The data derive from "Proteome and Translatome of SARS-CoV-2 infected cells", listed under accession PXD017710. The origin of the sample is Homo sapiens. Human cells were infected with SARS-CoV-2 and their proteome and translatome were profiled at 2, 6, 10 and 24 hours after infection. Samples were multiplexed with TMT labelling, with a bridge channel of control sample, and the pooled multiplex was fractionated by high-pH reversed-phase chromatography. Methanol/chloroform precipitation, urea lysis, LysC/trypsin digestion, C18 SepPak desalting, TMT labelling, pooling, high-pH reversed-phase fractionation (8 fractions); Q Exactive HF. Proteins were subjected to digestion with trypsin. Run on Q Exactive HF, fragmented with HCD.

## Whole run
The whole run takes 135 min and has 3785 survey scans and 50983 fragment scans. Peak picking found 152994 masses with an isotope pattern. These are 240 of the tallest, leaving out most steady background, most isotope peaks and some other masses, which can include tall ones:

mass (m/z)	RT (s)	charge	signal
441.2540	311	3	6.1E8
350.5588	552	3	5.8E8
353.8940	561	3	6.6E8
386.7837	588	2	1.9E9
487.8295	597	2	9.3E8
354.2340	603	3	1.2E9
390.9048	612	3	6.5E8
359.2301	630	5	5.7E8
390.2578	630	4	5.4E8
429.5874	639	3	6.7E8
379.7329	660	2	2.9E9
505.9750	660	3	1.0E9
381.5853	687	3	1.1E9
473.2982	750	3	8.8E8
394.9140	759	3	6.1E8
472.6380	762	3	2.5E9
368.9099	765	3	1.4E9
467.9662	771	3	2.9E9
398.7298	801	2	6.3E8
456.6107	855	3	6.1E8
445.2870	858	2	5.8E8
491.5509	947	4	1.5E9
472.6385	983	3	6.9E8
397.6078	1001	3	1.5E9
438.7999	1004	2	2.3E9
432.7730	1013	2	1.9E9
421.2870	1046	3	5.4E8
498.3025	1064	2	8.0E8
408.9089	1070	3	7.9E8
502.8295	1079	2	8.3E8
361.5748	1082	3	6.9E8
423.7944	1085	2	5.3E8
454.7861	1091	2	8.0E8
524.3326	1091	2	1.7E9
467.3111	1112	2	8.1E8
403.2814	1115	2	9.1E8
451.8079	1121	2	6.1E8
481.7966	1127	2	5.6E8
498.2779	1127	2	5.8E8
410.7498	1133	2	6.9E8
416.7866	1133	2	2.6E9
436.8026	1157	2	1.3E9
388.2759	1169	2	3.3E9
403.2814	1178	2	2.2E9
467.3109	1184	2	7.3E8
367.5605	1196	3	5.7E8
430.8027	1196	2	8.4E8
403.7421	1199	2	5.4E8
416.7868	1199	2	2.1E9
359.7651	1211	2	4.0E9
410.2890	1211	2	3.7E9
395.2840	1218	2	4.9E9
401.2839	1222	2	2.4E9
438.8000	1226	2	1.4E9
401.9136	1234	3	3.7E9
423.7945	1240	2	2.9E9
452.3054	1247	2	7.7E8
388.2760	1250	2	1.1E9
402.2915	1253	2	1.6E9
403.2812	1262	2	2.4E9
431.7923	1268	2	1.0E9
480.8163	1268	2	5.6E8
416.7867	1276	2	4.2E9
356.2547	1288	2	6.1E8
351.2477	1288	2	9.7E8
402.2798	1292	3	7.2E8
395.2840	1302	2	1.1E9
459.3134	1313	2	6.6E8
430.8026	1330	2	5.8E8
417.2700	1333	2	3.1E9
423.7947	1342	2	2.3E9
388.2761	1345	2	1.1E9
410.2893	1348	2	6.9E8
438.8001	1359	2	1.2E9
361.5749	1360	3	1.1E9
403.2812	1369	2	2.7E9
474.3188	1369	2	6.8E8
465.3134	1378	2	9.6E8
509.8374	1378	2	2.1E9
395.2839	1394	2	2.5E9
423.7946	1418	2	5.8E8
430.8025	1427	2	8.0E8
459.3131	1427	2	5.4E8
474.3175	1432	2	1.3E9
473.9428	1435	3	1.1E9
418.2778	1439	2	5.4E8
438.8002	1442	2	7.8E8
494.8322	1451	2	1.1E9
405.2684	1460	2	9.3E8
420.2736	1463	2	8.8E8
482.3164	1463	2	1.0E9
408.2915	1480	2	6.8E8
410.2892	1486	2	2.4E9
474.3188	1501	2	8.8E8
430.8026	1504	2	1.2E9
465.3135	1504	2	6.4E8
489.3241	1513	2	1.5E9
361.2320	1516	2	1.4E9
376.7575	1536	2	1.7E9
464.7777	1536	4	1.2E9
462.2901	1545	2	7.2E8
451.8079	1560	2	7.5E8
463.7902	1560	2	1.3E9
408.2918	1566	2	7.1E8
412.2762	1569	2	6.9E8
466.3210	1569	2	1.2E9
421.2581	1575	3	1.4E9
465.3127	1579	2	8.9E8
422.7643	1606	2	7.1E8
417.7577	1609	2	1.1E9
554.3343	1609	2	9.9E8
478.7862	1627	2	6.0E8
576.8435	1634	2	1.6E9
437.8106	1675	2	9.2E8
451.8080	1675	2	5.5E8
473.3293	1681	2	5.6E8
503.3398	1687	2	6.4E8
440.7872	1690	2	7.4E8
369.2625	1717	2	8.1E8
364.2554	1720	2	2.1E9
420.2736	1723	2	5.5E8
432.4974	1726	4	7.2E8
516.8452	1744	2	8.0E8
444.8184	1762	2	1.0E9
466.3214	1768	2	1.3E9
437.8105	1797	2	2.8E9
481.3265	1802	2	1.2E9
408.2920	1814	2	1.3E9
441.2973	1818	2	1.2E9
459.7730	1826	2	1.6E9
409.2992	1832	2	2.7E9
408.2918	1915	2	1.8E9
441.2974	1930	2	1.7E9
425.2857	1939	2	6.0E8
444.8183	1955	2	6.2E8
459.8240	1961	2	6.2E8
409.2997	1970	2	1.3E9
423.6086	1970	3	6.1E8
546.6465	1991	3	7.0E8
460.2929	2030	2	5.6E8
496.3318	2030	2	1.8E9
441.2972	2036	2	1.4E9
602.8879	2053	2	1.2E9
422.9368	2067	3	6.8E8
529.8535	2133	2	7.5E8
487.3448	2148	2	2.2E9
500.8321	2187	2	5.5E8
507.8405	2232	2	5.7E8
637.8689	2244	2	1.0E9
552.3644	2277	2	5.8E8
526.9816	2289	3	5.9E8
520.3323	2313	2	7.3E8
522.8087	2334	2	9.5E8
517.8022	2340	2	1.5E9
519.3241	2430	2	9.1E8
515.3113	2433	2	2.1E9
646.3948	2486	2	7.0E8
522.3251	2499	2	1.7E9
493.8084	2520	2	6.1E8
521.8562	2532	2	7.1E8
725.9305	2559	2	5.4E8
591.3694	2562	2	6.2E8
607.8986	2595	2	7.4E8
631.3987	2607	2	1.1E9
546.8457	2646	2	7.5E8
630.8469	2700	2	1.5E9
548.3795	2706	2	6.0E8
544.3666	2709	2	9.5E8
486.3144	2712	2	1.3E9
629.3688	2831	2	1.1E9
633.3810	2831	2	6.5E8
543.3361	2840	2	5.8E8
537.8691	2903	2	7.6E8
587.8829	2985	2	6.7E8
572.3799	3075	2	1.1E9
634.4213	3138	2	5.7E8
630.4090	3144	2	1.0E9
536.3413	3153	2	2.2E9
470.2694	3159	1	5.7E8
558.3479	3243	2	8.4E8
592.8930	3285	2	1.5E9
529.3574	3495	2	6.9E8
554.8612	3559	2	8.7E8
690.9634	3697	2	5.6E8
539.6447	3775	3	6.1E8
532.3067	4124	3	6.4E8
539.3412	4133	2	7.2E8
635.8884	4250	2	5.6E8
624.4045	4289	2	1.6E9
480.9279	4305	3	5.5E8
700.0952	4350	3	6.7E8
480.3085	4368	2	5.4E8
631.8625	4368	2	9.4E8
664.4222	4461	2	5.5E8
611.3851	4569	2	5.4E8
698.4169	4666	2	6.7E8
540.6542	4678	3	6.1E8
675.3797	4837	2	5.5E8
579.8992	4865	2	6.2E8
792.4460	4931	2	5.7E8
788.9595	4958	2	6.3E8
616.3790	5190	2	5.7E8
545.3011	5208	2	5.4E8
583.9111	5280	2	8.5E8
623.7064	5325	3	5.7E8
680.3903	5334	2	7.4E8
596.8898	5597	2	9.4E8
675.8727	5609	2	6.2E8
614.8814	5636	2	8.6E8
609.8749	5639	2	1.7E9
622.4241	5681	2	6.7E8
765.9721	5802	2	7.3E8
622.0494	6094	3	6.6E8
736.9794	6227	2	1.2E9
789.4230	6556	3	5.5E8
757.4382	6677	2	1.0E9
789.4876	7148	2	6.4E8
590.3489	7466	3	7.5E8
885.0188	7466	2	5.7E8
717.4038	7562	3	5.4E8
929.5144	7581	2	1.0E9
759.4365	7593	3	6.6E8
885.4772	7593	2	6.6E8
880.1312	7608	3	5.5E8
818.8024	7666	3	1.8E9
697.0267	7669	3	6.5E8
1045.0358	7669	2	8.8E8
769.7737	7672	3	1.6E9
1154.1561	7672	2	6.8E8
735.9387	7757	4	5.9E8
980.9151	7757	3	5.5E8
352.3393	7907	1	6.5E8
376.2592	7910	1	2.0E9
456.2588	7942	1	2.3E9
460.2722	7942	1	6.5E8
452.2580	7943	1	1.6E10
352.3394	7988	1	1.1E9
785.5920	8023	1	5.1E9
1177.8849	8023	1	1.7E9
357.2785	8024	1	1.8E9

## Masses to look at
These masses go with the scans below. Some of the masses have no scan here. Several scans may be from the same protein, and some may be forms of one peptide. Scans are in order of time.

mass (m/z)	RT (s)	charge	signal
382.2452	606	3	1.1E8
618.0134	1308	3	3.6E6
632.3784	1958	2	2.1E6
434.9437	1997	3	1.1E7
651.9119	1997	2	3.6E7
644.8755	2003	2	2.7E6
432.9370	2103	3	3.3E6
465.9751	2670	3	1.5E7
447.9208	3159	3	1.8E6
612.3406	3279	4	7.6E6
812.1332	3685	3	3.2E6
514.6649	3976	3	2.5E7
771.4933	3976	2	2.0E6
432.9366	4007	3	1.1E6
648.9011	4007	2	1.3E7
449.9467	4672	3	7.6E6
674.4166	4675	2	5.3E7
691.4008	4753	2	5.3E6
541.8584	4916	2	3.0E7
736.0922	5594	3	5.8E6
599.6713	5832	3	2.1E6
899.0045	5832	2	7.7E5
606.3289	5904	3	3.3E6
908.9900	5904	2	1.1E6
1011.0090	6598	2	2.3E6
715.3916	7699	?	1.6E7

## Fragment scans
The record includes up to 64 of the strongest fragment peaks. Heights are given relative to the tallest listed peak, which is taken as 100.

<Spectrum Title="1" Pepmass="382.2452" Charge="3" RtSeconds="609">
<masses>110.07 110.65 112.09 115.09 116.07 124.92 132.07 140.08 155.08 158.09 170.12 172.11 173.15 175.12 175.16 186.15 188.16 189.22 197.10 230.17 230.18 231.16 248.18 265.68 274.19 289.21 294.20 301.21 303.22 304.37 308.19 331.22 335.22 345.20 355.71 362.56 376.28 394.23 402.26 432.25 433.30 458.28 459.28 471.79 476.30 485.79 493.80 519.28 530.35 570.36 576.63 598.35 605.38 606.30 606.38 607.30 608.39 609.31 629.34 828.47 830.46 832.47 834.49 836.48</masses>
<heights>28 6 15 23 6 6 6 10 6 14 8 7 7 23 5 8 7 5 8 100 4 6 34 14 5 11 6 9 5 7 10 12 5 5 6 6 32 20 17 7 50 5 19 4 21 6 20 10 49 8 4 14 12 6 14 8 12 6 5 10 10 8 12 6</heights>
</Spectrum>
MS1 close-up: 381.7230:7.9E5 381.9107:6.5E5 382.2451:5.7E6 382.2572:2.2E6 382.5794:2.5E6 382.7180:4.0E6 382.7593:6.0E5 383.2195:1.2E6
Potential peptides:
* (tmt)-TAGRPGK(tmt) (0.98)
From: Transcriptional repressor p66-beta (GATAD2B, Q8WXI9)
Assignments:
mz,ion
376.28,y1 +K(tmt)
433.30,y2 +G
530.35,y3 +P
265.68,y3^2
331.22,b1 +(tmt)-T
402.26,b2 +A
459.28,b3 +G
308.19,b4^2 +R
335.22,y4-17^2
598.35,b4-17
303.22,a1
112.09,immonium R-17
230.17,cleaved tag

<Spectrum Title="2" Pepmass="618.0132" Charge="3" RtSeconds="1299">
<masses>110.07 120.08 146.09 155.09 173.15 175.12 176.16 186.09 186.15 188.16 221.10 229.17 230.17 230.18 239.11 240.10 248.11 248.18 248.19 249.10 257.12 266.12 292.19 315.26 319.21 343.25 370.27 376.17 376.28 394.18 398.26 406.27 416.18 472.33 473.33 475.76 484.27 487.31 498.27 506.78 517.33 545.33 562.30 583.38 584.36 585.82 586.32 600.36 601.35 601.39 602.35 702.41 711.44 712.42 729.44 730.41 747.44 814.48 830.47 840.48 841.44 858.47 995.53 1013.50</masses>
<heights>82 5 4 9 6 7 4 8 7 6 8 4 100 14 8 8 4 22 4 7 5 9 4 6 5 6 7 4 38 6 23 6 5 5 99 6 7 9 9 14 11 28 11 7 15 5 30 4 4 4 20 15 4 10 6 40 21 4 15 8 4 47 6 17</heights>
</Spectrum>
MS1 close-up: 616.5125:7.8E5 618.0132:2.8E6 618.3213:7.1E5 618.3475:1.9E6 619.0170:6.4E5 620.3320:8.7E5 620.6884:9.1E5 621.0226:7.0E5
Potential peptides:
* (tmt)-PAFGQQHQQQPK(tmt) (0.99)
From: YLP motif-containing protein 1 (YLPM1, P49750)
Assignments:
mz,ion
376.28,y1 +K(tmt)
473.33,y2 +P
601.39,y3 +Q
729.44,y4 +Q
398.26,b2 +(tmt)-PA
545.33,b3 +F
602.35,b4 +G
730.41,b5 +Q
858.47,b6 +Q
995.53,b7 +H
498.27,b7^2
562.30,b8^2 +Q
583.38,y3-18
584.36,y3-17
711.44,y4-18
712.42,y4-17
840.48,y5-17
841.44,b6-17
370.27,a2
517.33,a3
702.41,a5
830.47,a6
186.09,int GQ
257.12,int QQ
266.12,int QH
394.18,int QQH
110.07,immonium H
120.08,immonium F
230.17,cleaved tag

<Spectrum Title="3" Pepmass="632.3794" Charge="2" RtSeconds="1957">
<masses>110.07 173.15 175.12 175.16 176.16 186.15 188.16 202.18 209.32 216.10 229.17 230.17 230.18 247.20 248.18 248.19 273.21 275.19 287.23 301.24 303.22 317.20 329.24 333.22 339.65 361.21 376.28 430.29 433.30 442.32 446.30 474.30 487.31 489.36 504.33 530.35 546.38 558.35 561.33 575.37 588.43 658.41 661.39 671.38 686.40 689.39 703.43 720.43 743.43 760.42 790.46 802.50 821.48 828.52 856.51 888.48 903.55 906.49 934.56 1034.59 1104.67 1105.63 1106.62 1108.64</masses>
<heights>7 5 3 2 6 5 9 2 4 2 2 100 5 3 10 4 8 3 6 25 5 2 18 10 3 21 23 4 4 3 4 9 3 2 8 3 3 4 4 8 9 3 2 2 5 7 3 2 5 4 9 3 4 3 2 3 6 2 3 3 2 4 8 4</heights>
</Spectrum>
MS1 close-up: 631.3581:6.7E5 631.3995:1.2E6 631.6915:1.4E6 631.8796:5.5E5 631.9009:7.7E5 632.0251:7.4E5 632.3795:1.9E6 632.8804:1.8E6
Potential peptides:
* (tmt)-MISQAQK(tmt) (0.99)
From: Protein FAM83G (FAM83G, A6ND36)
Assignments:
mz,ion
376.28,y1 +K(tmt)
504.33,y2 +Q
575.37,y3 +A
703.43,y4 +Q
790.46,y5 +S
903.55,y6 +I
361.21,b1 +(tmt)-M
474.30,b2 +I
561.33,b3 +S
689.39,b4 +Q
760.42,b5 +A
888.48,b6 +Q
487.31,y2-17
558.35,y3-17
686.40,y4-17
671.38,b4-18
333.22,a1
446.30,a2
661.39,a4
230.17,cleaved tag

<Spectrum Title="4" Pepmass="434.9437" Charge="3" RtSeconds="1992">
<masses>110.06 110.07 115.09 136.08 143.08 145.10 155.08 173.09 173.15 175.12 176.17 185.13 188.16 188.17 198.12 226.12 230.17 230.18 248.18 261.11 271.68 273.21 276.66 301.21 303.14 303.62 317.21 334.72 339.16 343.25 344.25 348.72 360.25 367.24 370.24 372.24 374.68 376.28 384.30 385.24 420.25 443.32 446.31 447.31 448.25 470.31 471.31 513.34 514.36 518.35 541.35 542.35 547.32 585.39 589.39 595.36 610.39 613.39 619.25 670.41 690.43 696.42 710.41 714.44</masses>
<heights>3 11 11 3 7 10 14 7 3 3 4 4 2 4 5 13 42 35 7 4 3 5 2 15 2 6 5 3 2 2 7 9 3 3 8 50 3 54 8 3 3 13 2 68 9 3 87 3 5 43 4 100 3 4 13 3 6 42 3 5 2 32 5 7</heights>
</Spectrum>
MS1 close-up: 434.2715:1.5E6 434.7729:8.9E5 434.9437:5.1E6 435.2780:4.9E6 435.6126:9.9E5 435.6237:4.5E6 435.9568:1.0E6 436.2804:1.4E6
Potential peptides:
* (tmt)-AAVAATAAAK(tmt) (0.99)
From: Very-long-chain (3R)-3-hydroxyacyl-CoA dehydratase 2 (HACD2, Q6Y1H2)
Assignments:
mz,ion
376.28,y1 +K(tmt)
447.31,y2 +A
518.35,y3 +A
589.39,y4 +A
690.43,y5 +T
301.21,b1 +(tmt)-A
372.24,b2 +A
471.31,b3 +V
542.35,b4 +A
613.39,b5 +A
714.44,b6 +T
696.42,b6-18
273.21,a1
344.25,a2
443.32,a3
514.36,a4
585.39,a5
115.09,int AA-28
143.08,int AA
145.10,int AT-28
155.08,int AT-18
173.09,int AT
230.17,cleaved tag

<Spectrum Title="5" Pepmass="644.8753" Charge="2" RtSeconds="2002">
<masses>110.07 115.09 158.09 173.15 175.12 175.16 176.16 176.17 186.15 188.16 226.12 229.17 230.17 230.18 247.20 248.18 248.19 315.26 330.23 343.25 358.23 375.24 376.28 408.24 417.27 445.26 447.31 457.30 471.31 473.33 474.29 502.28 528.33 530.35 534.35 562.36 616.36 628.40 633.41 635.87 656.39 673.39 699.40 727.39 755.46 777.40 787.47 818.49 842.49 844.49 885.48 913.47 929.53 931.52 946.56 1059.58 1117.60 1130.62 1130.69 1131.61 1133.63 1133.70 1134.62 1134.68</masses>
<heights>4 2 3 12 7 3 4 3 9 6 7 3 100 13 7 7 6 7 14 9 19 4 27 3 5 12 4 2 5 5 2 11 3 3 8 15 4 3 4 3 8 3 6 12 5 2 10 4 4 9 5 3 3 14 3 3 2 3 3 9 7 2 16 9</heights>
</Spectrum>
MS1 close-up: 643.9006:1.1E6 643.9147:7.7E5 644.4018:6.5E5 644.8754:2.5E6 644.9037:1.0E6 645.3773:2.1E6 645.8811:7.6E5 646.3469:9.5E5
Potential peptides:
* (tmt)-QSGPQWK(tmt) (0.98)
From: YLP motif-containing protein 1 (YLPM1, P49750)
Assignments:
mz,ion
376.28,y1 +K(tmt)
562.36,y2 +W
787.47,y4 +PQ
844.49,y5 +G
931.52,y6 +S
358.23,b1 +(tmt)-Q
445.26,b2 +S
502.28,b3 +G
727.39,b5 +PQ
913.47,b6 +W
673.39,y3-17
330.23,a1
417.27,a2
474.29,a3
699.40,a5
885.48,a6
635.87,precursor-18^2
230.17,cleaved tag

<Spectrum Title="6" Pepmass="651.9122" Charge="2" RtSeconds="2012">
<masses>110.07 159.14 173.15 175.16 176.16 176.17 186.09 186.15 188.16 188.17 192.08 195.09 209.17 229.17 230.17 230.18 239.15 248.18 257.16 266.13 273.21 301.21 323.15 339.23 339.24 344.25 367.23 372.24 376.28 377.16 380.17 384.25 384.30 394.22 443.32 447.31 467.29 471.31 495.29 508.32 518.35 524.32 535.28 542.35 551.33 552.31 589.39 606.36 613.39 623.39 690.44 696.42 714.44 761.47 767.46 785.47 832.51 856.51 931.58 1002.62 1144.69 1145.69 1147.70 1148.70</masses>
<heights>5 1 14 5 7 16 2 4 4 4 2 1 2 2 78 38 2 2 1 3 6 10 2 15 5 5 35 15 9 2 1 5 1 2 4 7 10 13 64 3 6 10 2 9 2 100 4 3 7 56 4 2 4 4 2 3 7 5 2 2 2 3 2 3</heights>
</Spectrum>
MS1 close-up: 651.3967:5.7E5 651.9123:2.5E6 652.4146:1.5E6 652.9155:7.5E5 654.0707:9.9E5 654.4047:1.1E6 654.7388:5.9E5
The same neutral mass as scan 4, at another charge and at about the same time. The peaks in common include scan 4's b4, b5, b6, y1, y2, y3, y4 and y5.
Potential peptides:
* (tmt)-AAVAATAAAK(tmt) (0.99)
From: Very-long-chain (3R)-3-hydroxyacyl-CoA dehydratase 2 (HACD2, Q6Y1H2)
Assignments:
mz,ion
376.28,y1 +K(tmt)
447.31,y2 +A
518.35,y3 +A
589.39,y4 +A
690.44,y5 +T
761.47,y6 +A
832.51,y7 +A
931.58,y8 +V
1002.62,y9 +A
301.21,b1 +(tmt)-A
372.24,b2 +A
471.31,b3 +V
542.35,b4 +A
613.39,b5 +A
714.44,b6 +T
785.47,b7 +A
856.51,b8 +A
696.42,b6-18
767.46,b7-18
273.21,a1
344.25,a2
443.32,a3
230.17,cleaved tag

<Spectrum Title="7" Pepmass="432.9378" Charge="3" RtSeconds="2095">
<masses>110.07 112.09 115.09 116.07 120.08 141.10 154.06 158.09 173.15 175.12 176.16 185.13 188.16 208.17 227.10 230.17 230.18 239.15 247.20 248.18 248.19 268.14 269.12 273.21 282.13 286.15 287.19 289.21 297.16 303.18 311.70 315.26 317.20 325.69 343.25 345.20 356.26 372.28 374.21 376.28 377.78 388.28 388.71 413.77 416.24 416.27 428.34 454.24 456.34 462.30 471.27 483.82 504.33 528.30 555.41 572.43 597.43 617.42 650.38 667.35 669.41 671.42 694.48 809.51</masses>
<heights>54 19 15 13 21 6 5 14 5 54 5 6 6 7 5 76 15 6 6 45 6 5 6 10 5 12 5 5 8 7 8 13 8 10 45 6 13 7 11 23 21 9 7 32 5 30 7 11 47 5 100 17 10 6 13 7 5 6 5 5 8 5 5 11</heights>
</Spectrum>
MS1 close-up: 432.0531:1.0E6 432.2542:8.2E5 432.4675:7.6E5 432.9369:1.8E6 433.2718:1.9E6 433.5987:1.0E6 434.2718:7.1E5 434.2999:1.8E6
Potential peptides:
* (tmt)-LLVRDPAQR (0.99)
From: Serine/threonine-protein kinase PAK 4 (PAK4, O96013)
Assignments:
mz,ion
175.12,y1 +R
303.18,y2 +Q
374.21,y3 +A
471.27,y4 +P
343.25,b1 +(tmt)-L
456.34,b2 +L
555.41,b3 +V
356.26,b4^2 +R
413.77,b5^2 +D
462.30,b6^2 +P
158.09,y1-17
286.15,y2-17
454.24,y4-17
694.48,b4-17
809.51,b5-17
315.26,a1
428.34,a2
297.16,int PAQ
112.09,immonium R-17
230.17,cleaved tag

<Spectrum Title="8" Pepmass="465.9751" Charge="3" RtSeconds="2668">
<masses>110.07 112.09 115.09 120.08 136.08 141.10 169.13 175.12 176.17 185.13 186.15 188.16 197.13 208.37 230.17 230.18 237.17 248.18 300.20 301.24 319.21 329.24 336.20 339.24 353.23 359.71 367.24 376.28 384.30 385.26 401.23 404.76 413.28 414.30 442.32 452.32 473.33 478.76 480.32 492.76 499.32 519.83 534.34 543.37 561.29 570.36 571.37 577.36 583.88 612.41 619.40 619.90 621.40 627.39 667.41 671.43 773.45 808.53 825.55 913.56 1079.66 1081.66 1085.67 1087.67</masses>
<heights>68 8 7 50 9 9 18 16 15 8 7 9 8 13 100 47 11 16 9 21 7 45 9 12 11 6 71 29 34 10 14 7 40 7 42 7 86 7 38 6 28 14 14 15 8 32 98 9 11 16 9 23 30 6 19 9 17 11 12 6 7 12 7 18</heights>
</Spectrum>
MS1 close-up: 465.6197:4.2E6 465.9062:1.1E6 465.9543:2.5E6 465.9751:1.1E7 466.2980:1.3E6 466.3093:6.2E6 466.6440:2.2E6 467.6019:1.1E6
Potential peptides:
* (tmt)-VLEPVRPK(tmt) (0.99)
From: 2-aminoethanethiol dioxygenase (ADO, Q96SZ5)
Assignments:
mz,ion
376.28,y1 +K(tmt)
473.33,y2 +P
237.17,y2^2
825.55,y5 +PVR
413.28,y5^2
534.34,y7^2 +LE
329.24,b1 +(tmt)-V
442.32,b2 +L
571.37,b3 +E
612.41,y3-17
808.53,y5-17
404.76,y5-17^2
301.24,a1
543.37,a3
353.23,int PVR
112.09,immonium R-17
230.17,cleaved tag

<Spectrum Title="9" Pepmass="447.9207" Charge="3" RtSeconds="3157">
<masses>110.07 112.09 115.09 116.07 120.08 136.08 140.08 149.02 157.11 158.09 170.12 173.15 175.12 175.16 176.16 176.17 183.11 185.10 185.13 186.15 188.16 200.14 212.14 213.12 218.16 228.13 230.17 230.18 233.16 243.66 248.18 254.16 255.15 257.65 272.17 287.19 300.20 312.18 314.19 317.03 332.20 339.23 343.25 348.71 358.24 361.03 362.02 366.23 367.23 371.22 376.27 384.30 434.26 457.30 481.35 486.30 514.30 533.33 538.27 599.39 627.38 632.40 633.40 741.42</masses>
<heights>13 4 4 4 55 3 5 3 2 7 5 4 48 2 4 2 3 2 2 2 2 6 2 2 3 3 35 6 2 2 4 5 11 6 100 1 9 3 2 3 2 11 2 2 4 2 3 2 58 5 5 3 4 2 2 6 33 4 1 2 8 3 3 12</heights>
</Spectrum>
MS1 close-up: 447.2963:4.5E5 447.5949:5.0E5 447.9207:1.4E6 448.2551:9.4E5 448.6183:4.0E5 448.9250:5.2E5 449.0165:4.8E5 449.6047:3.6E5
Potential peptides:
* (tmt)-HFLNITDPR (0.95)
From: Sideroflexin-2 (SFXN2, Q96NB2)
Assignments:
mz,ion
175.12,y1 +R
272.17,y2 +P
367.23,b1 +(tmt)-H
514.30,b2 +F
257.65,b2^2
627.38,b3 +L
314.19,b3^2
741.42,b4 +N
371.22,b4^2
157.11,y1-18
158.09,y1-17
254.16,y2-18
255.15,y2-17
339.23,a1
486.30,a2
599.39,a3
200.14,int LN-28
228.13,int LN
110.07,immonium H
112.09,immonium R-17
120.08,immonium F
230.17,cleaved tag

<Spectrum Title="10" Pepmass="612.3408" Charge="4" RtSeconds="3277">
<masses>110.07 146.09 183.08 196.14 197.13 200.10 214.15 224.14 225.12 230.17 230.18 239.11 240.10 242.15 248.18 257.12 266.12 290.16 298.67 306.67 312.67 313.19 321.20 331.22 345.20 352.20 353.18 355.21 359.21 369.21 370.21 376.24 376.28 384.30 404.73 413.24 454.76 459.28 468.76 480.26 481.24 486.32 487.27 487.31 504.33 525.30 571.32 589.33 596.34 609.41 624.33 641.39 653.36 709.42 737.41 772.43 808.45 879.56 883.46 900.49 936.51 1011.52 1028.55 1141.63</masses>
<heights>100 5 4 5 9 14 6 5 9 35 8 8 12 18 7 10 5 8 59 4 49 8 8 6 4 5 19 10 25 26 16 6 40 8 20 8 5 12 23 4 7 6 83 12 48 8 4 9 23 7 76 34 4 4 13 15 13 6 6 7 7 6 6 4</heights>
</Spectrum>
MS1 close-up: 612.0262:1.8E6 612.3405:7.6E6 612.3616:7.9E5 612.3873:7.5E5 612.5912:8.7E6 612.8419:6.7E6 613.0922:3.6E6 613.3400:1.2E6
Potential peptides:
* (tmt)-EQHLAQLQQLQQMHQK(tmt) (0.99)
From: YLP motif-containing protein 1 (YLPM1, P49750)
Assignments:
mz,ion
376.28,y1 +K(tmt)
504.33,y2 +Q
641.39,y3 +H
321.20,y3^2
772.43,y4 +M
900.49,y5 +Q
1028.55,y6 +Q
1141.63,y7 +L
571.32,y7^2
359.21,b1 +(tmt)-E
487.27,b2 +Q
624.33,b3 +H
312.67,b3^2
737.41,b4 +L
369.21,b4^2
808.45,b5 +A
404.73,b5^2
936.51,b6 +Q
468.76,b6^2
525.30,b7^2 +L
589.33,b8^2 +Q
653.36,b9^2 +Q
486.32,y2-18
487.31,y2-17
883.46,y5-17
1011.52,y6-17
331.22,a1
459.28,a2
596.34,a3
709.42,a4
200.10,int AQ
214.15,int QL-28
242.15,int QL
257.12,int QQ
266.12,int QH
313.19,int LAQ
370.21,int QLQ
110.07,immonium H
230.17,cleaved tag

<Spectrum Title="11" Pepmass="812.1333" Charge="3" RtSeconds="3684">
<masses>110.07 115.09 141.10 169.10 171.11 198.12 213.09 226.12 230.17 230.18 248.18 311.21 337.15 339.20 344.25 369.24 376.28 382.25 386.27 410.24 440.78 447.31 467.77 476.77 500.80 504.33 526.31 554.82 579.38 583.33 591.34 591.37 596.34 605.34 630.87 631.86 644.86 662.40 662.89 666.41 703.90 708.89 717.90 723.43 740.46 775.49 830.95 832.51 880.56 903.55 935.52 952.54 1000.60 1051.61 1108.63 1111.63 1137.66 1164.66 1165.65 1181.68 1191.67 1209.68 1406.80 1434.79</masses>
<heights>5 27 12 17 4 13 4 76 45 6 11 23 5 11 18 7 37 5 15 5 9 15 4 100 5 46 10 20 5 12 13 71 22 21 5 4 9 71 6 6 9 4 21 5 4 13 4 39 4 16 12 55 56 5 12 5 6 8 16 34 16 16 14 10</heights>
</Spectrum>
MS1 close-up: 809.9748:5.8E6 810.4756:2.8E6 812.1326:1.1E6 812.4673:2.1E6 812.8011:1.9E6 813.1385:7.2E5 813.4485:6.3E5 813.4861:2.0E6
Potential peptides:
* (tmt)-RPLSGPDVGTPQPAGLASGAK(tmt) (0.99)
From: Serine/threonine-protein kinase PAK 4 (PAK4, O96013)
Assignments:
mz,ion
376.28,y1 +K(tmt)
447.31,y2 +A
504.33,y3 +G
591.37,y4 +S
662.40,y5 +A
775.49,y6 +L
832.51,y7 +G
903.55,y8 +A
1000.60,y9 +P
500.80,y9^2
386.27,b1 +(tmt)-R
740.46,b5
952.54,b7 +PD
476.77,b7^2
1051.61,b8 +V
526.31,b8^2
1108.63,b9 +G
554.82,b9^2
1209.68,b10 +T
605.34,b10^2
1434.79,b12 +PQ
717.90,b12^2
1111.63,y10-17
579.38,b3-17
666.41,b4-17
723.43,b5-17
935.52,b7-17
467.77,b7-18^2
1191.67,b10-18
596.34,b10-18^2
644.86,b11-18^2
708.89,b12-18^2
1181.68,a10
1406.80,a12
141.10,int PA-28
169.10,int PA
171.11,int GL
198.12,int PQ-28
213.09,int PD
226.12,int PQ
339.20,int PAGL
410.24,int PAGLA
230.17,cleaved tag

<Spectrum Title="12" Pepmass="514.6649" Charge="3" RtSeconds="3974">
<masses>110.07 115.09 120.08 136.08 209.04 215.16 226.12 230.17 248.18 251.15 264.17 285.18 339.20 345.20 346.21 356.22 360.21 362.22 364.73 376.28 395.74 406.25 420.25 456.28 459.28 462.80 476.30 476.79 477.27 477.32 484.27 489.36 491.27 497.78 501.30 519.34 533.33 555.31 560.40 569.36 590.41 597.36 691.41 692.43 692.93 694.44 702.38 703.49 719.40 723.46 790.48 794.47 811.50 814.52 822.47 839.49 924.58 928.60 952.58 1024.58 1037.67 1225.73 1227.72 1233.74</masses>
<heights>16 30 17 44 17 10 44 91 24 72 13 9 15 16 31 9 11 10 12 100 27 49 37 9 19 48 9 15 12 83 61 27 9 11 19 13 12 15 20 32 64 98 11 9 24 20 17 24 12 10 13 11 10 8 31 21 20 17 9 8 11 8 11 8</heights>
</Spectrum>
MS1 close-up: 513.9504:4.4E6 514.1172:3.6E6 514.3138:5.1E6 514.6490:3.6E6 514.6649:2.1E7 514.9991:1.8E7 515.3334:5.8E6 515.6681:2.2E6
Potential peptides:
* (tmt)-DRIPQILTK(tmt) (0.99)
From: Damage-control phosphatase ARMT1 (ARMT1, Q9H993)
Assignments:
mz,ion
376.28,y1 +K(tmt)
477.32,y2 +T
590.41,y3 +L
703.49,y4 +I
928.60,y6 +PQ
345.20,b1 +(tmt)-D
501.30,b2 +R
251.15,b2^2
356.22,b4^2 +IP
839.49,b5 +Q
420.25,b5^2
952.58,b6 +I
476.79,b6^2
533.33,b7^2 +L
814.52,y5-17
484.27,b2-17
597.36,b3-17
822.47,b5-17
811.50,a5
924.58,a6
226.12,int PQ
339.20,int IPQ
230.17,cleaved tag

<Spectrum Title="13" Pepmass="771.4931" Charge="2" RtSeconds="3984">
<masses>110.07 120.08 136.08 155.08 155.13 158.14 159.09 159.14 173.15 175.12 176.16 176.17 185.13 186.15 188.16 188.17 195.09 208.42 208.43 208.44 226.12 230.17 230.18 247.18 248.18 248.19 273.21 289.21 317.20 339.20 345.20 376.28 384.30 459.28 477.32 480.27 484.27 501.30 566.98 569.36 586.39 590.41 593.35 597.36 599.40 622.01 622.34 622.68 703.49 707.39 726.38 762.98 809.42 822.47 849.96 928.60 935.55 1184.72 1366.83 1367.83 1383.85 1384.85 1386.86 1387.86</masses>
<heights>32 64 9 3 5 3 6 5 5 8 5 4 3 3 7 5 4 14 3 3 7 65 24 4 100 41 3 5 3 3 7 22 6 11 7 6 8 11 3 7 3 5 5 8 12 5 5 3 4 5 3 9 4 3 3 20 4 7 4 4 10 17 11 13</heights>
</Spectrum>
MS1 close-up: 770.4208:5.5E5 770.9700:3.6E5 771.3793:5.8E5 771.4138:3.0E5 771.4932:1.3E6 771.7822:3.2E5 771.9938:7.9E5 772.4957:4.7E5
The same neutral mass as scan 12, in a different charge state and at about the same time. Shared peaks include that scan's b1, b2, y1, y2, y3, y4 and y6.
Potential peptides:
* (tmt)-DRIPQILTK(tmt) (0.99)
From: Damage-control phosphatase ARMT1 (ARMT1, Q9H993)
Assignments:
mz,ion
376.28,y1 +K(tmt)
477.32,y2 +T
590.41,y3 +L
703.49,y4 +I
928.60,y6 +PQ
599.40,y8^2 +RI
345.20,b1 +(tmt)-D
501.30,b2 +R
484.27,b2-17
597.36,b3-17
822.47,b5-17
935.55,b6-17
317.20,a1
586.39,a3
762.98,precursor-17^2
230.17,cleaved tag

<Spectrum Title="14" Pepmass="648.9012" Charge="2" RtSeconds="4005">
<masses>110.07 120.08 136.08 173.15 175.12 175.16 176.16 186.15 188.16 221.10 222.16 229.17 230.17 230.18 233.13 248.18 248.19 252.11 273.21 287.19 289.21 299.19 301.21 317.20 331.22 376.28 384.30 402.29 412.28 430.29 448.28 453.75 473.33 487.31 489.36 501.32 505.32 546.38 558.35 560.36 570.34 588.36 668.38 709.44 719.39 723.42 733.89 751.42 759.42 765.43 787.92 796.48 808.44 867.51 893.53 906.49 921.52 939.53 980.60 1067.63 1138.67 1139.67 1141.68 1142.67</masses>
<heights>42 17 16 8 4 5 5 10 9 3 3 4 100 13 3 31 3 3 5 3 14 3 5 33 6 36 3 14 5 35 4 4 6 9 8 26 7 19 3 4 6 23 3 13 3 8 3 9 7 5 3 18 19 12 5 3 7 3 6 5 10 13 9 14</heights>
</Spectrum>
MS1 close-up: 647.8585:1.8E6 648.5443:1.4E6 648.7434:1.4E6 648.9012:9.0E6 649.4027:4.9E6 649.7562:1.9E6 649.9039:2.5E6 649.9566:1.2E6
Potential peptides:
* (tmt)-SLASYGLK(tmt) (0.99)
From: Protein DDI1 homolog 2 (DDI2, Q5TDH0)
Assignments:
mz,ion
376.28,y1 +K(tmt)
489.36,y2 +L
546.38,y3 +G
709.44,y4 +Y
796.48,y5 +S
867.51,y6 +A
980.60,y7 +L
317.20,b1 +(tmt)-S
430.29,b2 +L
501.32,b3 +A
588.36,b4 +S
751.42,b5 +Y
808.44,b6 +G
921.52,b7 +L
412.28,b2-18
570.34,b4-18
289.21,a1
402.29,a2
473.33,a3
560.36,a4
723.42,a5
893.53,a7
136.08,immonium Y
230.17,cleaved tag

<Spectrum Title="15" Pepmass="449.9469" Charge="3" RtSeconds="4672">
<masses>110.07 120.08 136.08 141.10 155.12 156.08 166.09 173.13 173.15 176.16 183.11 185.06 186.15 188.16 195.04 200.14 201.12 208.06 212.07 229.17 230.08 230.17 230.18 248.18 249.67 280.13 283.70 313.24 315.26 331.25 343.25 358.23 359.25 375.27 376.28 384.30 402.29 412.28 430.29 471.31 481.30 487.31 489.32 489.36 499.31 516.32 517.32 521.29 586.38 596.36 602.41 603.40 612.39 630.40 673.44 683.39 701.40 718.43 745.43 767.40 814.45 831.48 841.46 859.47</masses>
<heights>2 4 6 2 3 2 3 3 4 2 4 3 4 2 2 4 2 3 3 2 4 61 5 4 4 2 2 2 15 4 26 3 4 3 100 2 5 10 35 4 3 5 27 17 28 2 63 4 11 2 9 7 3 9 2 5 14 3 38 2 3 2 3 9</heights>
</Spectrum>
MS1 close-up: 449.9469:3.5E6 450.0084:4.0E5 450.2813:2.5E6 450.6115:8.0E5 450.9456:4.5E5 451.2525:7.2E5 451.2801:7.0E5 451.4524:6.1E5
Potential peptides:
* (tmt)-LSSLDNLK(tmt) (0.99)
From: Cytoskeleton-associated protein 4 (CKAP4, Q07065)
Assignments:
mz,ion
376.28,y1 +K(tmt)
489.36,y2 +L
603.40,y3 +N
718.43,y4 +D
343.25,b1 +(tmt)-L
430.29,b2 +S
517.32,b3 +S
630.40,b4 +L
745.43,b5 +D
859.47,b6 +N
359.25,y1-17
586.38,y3-17
701.40,y4-17
412.28,b2-18
499.31,b3-18
612.39,b4-18
841.46,b6-18
315.26,a1
402.29,a2
489.32,a3
602.41,a4
831.48,a6
173.13,int SL-28
183.11,int SL-18
201.12,int SL
230.08,int DN
230.17,cleaved tag

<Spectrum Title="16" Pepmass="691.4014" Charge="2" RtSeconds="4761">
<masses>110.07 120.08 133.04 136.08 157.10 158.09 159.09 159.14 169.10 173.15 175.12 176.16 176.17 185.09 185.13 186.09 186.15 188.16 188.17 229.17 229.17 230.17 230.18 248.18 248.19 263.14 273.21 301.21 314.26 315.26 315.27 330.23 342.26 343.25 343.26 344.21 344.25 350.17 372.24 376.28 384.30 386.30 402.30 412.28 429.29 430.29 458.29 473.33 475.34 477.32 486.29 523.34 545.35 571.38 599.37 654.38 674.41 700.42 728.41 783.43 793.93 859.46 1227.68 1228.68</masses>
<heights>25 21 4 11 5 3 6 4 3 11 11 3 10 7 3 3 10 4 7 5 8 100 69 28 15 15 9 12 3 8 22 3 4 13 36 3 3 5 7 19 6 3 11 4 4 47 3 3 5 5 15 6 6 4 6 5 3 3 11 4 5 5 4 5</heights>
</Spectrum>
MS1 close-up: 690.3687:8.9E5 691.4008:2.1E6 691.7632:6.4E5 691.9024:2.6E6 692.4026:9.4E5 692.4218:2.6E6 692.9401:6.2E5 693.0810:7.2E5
Potential peptides:
* (tmt)-AANLEMFK(tmt) (0.99)
From: Transcriptional repressor p66-beta (GATAD2B, Q8WXI9)
Assignments:
mz,ion
376.28,y1 +K(tmt)
523.34,y2 +F
654.38,y3 +M
783.43,y4 +E
301.21,b1 +(tmt)-A
372.24,b2 +A
486.29,b3 +N
599.37,b4 +L
728.41,b5 +E
859.46,b6 +M
273.21,a1
344.25,a2
458.29,a3
571.38,a4
700.42,a5
120.08,immonium F
230.17,cleaved tag

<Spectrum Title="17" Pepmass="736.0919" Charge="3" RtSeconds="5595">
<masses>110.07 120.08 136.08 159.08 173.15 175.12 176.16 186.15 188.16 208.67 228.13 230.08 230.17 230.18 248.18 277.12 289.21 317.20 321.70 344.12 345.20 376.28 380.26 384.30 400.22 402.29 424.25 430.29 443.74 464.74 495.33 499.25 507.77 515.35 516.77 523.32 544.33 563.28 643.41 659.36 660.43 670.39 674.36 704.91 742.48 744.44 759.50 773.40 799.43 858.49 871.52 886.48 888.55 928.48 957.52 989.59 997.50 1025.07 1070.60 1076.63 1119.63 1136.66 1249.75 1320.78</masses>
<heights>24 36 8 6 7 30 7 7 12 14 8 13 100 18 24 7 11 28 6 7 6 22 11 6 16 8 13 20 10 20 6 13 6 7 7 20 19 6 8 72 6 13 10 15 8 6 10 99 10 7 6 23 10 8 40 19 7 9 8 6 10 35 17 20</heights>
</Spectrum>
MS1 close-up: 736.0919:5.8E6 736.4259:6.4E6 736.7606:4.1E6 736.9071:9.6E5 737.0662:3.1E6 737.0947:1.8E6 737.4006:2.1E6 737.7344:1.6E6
Potential peptides:
* (tmt)-SINDNIAIFTEVQK(tmt)R (0.99)
From: Cytoskeleton-associated protein 4 (CKAP4, Q07065)
Assignments:
mz,ion
175.12,y1 +R
660.43,y3 +QK(tmt)
759.50,y4 +V
380.26,y4^2
888.55,y5 +E
989.59,y6 +T
1136.66,y7 +F
1249.75,y8 +I
1320.78,y9 +A
317.20,b1 +(tmt)-S
430.29,b2 +I
544.33,b3 +N
659.36,b4 +D
773.40,b5 +N
886.48,b6 +I
957.52,b7 +A
1070.60,b8 +I
515.35,y2-17
643.41,y3-17
742.48,y4-17
871.52,y5-17
1119.63,y7-17
289.21,a1
402.29,a2
858.49,a6
228.13,int IN
230.08,int ND
344.12,int NDN
120.08,immonium F
230.17,cleaved tag

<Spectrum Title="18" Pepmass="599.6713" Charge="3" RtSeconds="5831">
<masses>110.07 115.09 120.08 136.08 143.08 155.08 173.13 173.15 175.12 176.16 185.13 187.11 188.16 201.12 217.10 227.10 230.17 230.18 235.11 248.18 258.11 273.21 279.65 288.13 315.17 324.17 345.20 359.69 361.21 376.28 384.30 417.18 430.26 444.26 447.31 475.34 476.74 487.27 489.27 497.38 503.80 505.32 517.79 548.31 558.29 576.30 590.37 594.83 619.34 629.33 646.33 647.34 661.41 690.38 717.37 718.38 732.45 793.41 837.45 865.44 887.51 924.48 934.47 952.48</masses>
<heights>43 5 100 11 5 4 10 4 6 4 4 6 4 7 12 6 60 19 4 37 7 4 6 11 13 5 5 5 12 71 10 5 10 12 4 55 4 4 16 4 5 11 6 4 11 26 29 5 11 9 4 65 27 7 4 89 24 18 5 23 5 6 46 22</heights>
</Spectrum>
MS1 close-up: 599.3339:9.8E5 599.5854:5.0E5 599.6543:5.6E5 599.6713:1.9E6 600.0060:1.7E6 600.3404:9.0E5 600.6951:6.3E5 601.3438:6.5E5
Potential peptides:
* (tmt)-MQSAAFSIAADVK(tmt) (0.99)
From: YLP motif-containing protein 1 (YLPM1, P49750)
Assignments:
mz,ion
376.28,y1 +K(tmt)
475.34,y2 +V
590.37,y3 +D
661.41,y4 +A
732.45,y5 +A
361.21,b1 +(tmt)-M
489.27,b2 +Q
576.30,b3 +S
647.34,b4 +A
718.38,b5 +A
865.44,b6 +F
952.48,b7 +S
558.29,b3-18
629.33,b4-18
934.47,b7-18
548.31,a3
619.34,a4
690.38,a5
837.45,a6
924.48,a7
115.09,int AA-28
143.08,int AA
173.13,int SI-28
185.13,int IA
201.12,int SI
217.10,int FS-18
235.11,int FS
258.11,int AAD
120.08,immonium F
230.17,cleaved tag

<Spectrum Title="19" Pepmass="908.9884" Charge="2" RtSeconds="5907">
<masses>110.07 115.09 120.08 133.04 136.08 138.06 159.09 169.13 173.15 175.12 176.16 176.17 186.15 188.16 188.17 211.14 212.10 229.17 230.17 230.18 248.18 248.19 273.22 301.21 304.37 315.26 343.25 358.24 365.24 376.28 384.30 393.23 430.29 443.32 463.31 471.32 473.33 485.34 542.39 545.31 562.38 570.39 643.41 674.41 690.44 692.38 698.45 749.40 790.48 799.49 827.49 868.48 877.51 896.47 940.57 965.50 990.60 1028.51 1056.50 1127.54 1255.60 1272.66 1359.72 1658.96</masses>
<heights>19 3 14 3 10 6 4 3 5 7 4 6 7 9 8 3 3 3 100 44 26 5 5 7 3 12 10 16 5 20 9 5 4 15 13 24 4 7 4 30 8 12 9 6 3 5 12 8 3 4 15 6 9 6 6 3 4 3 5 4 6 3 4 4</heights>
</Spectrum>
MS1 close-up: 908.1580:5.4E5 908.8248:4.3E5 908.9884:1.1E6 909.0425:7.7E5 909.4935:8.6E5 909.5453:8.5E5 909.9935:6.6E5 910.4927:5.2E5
Potential peptides:
* (tmt)-LSDFGFC(cam)AQVSK(tmt) (0.99)
From: Serine/threonine-protein kinase PAK 4 (PAK4, O96013) (or a close relative)
Assignments:
mz,ion
376.28,y1 +K(tmt)
463.31,y2 +S
562.38,y3 +V
690.44,y4 +Q
1272.66,y9
343.25,b1 +(tmt)-L
430.29,b2 +S
545.31,b3 +D
692.38,b4 +F
749.40,b5 +G
896.47,b6 +F
1056.50,b7 +C(cam)
1127.54,b8 +A
1255.60,b9 +Q
315.26,a1
868.48,a6
1028.51,a7
120.08,immonium F
133.04,immonium C(cam)
230.17,cleaved tag

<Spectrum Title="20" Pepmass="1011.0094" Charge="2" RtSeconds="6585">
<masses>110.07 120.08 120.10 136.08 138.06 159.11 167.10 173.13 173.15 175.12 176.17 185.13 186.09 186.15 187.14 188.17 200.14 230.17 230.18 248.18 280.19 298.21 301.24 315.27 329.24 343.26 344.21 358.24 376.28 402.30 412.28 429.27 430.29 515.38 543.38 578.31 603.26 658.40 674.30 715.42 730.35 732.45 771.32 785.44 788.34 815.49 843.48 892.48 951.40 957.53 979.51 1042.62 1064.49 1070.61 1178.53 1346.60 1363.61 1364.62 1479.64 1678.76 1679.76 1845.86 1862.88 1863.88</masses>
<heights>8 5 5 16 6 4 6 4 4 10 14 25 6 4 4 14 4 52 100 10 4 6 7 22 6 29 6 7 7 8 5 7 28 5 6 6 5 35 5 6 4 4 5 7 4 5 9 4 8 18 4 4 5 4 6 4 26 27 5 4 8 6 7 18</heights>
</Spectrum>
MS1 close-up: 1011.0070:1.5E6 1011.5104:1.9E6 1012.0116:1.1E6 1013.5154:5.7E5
Potential peptides: no confident match

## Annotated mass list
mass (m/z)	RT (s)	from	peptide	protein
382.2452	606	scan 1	(tmt)-TAGRPGK(tmt)	GATAD2B
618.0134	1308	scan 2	(tmt)-PAFGQQHQQQPK(tmt)	YLPM1
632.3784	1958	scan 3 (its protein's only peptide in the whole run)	(tmt)-MISQAQK(tmt)	FAM83G (rests on one peptide)
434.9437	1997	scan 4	(tmt)-AAVAATAAAK(tmt)	HACD2
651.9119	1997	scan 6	(tmt)-AAVAATAAAK(tmt)	HACD2
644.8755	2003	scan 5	(tmt)-QSGPQWK(tmt)	YLPM1
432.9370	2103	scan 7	(tmt)-LLVRDPAQR	PAK4
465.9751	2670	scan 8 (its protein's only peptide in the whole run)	(tmt)-VLEPVRPK(tmt)	ADO (rests on one peptide)
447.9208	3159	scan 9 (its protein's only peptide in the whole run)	(tmt)-HFLNITDPR	SFXN2 (rests on one peptide)
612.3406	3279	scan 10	(tmt)-EQHLAQLQQLQQMHQK(tmt)	YLPM1
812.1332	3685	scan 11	(tmt)-RPLSGPDVGTPQPAGLASGAK(tmt)	PAK4
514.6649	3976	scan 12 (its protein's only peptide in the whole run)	(tmt)-DRIPQILTK(tmt)	ARMT1 (rests on one peptide)
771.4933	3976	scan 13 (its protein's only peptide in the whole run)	(tmt)-DRIPQILTK(tmt)	ARMT1 (rests on one peptide)
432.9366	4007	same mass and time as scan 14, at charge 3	(tmt)-SLASYGLK(tmt)	DDI2
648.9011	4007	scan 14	(tmt)-SLASYGLK(tmt)	DDI2
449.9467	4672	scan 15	(tmt)-LSSLDNLK(tmt)	CKAP4
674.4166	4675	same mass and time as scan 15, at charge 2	(tmt)-LSSLDNLK(tmt)	CKAP4
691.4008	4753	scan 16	(tmt)-AANLEMFK(tmt)	GATAD2B
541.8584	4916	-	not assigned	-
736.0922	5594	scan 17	(tmt)-SINDNIAIFTEVQK(tmt)R	CKAP4
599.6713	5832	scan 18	(tmt)-MQSAAFSIAADVK(tmt)	YLPM1
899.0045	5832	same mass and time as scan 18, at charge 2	(tmt)-MQSAAFSIAADVK(tmt)	YLPM1
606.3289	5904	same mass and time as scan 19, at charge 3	(tmt)-LSDFGFC(cam)AQVSK(tmt)	PAK4 (or a close relative)
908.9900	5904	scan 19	(tmt)-LSDFGFC(cam)AQVSK(tmt)	PAK4 (or a close relative)
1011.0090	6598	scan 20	not assigned	-
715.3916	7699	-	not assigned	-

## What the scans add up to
- Scans 1 and 16: 2 peptides of Transcriptional repressor p66-beta (GATAD2B, Q8WXI9). These scans cover residues 91-97 and 148-155 of its 593 residues.
- Scans 2, 5, 10 and 18: 4 peptides of YLP motif-containing protein 1 (YLPM1, P49750). These scans cover residues 55-70, 832-838, 842-853 and 879-891 of its 2146 residues.
- Scans 7, 11 and 19: 3 peptides of Serine/threonine-protein kinase PAK 4 (PAK4, O96013). These scans cover residues 178-198, 456-467 and 552-560 of its 591 residues. 1 of the peptides could also come from a close relative.
- Scans 15 and 17: 2 peptides of Cytoskeleton-associated protein 4 (CKAP4, Q07065). These scans cover residues 247-261 and 533-540 of its 602 residues.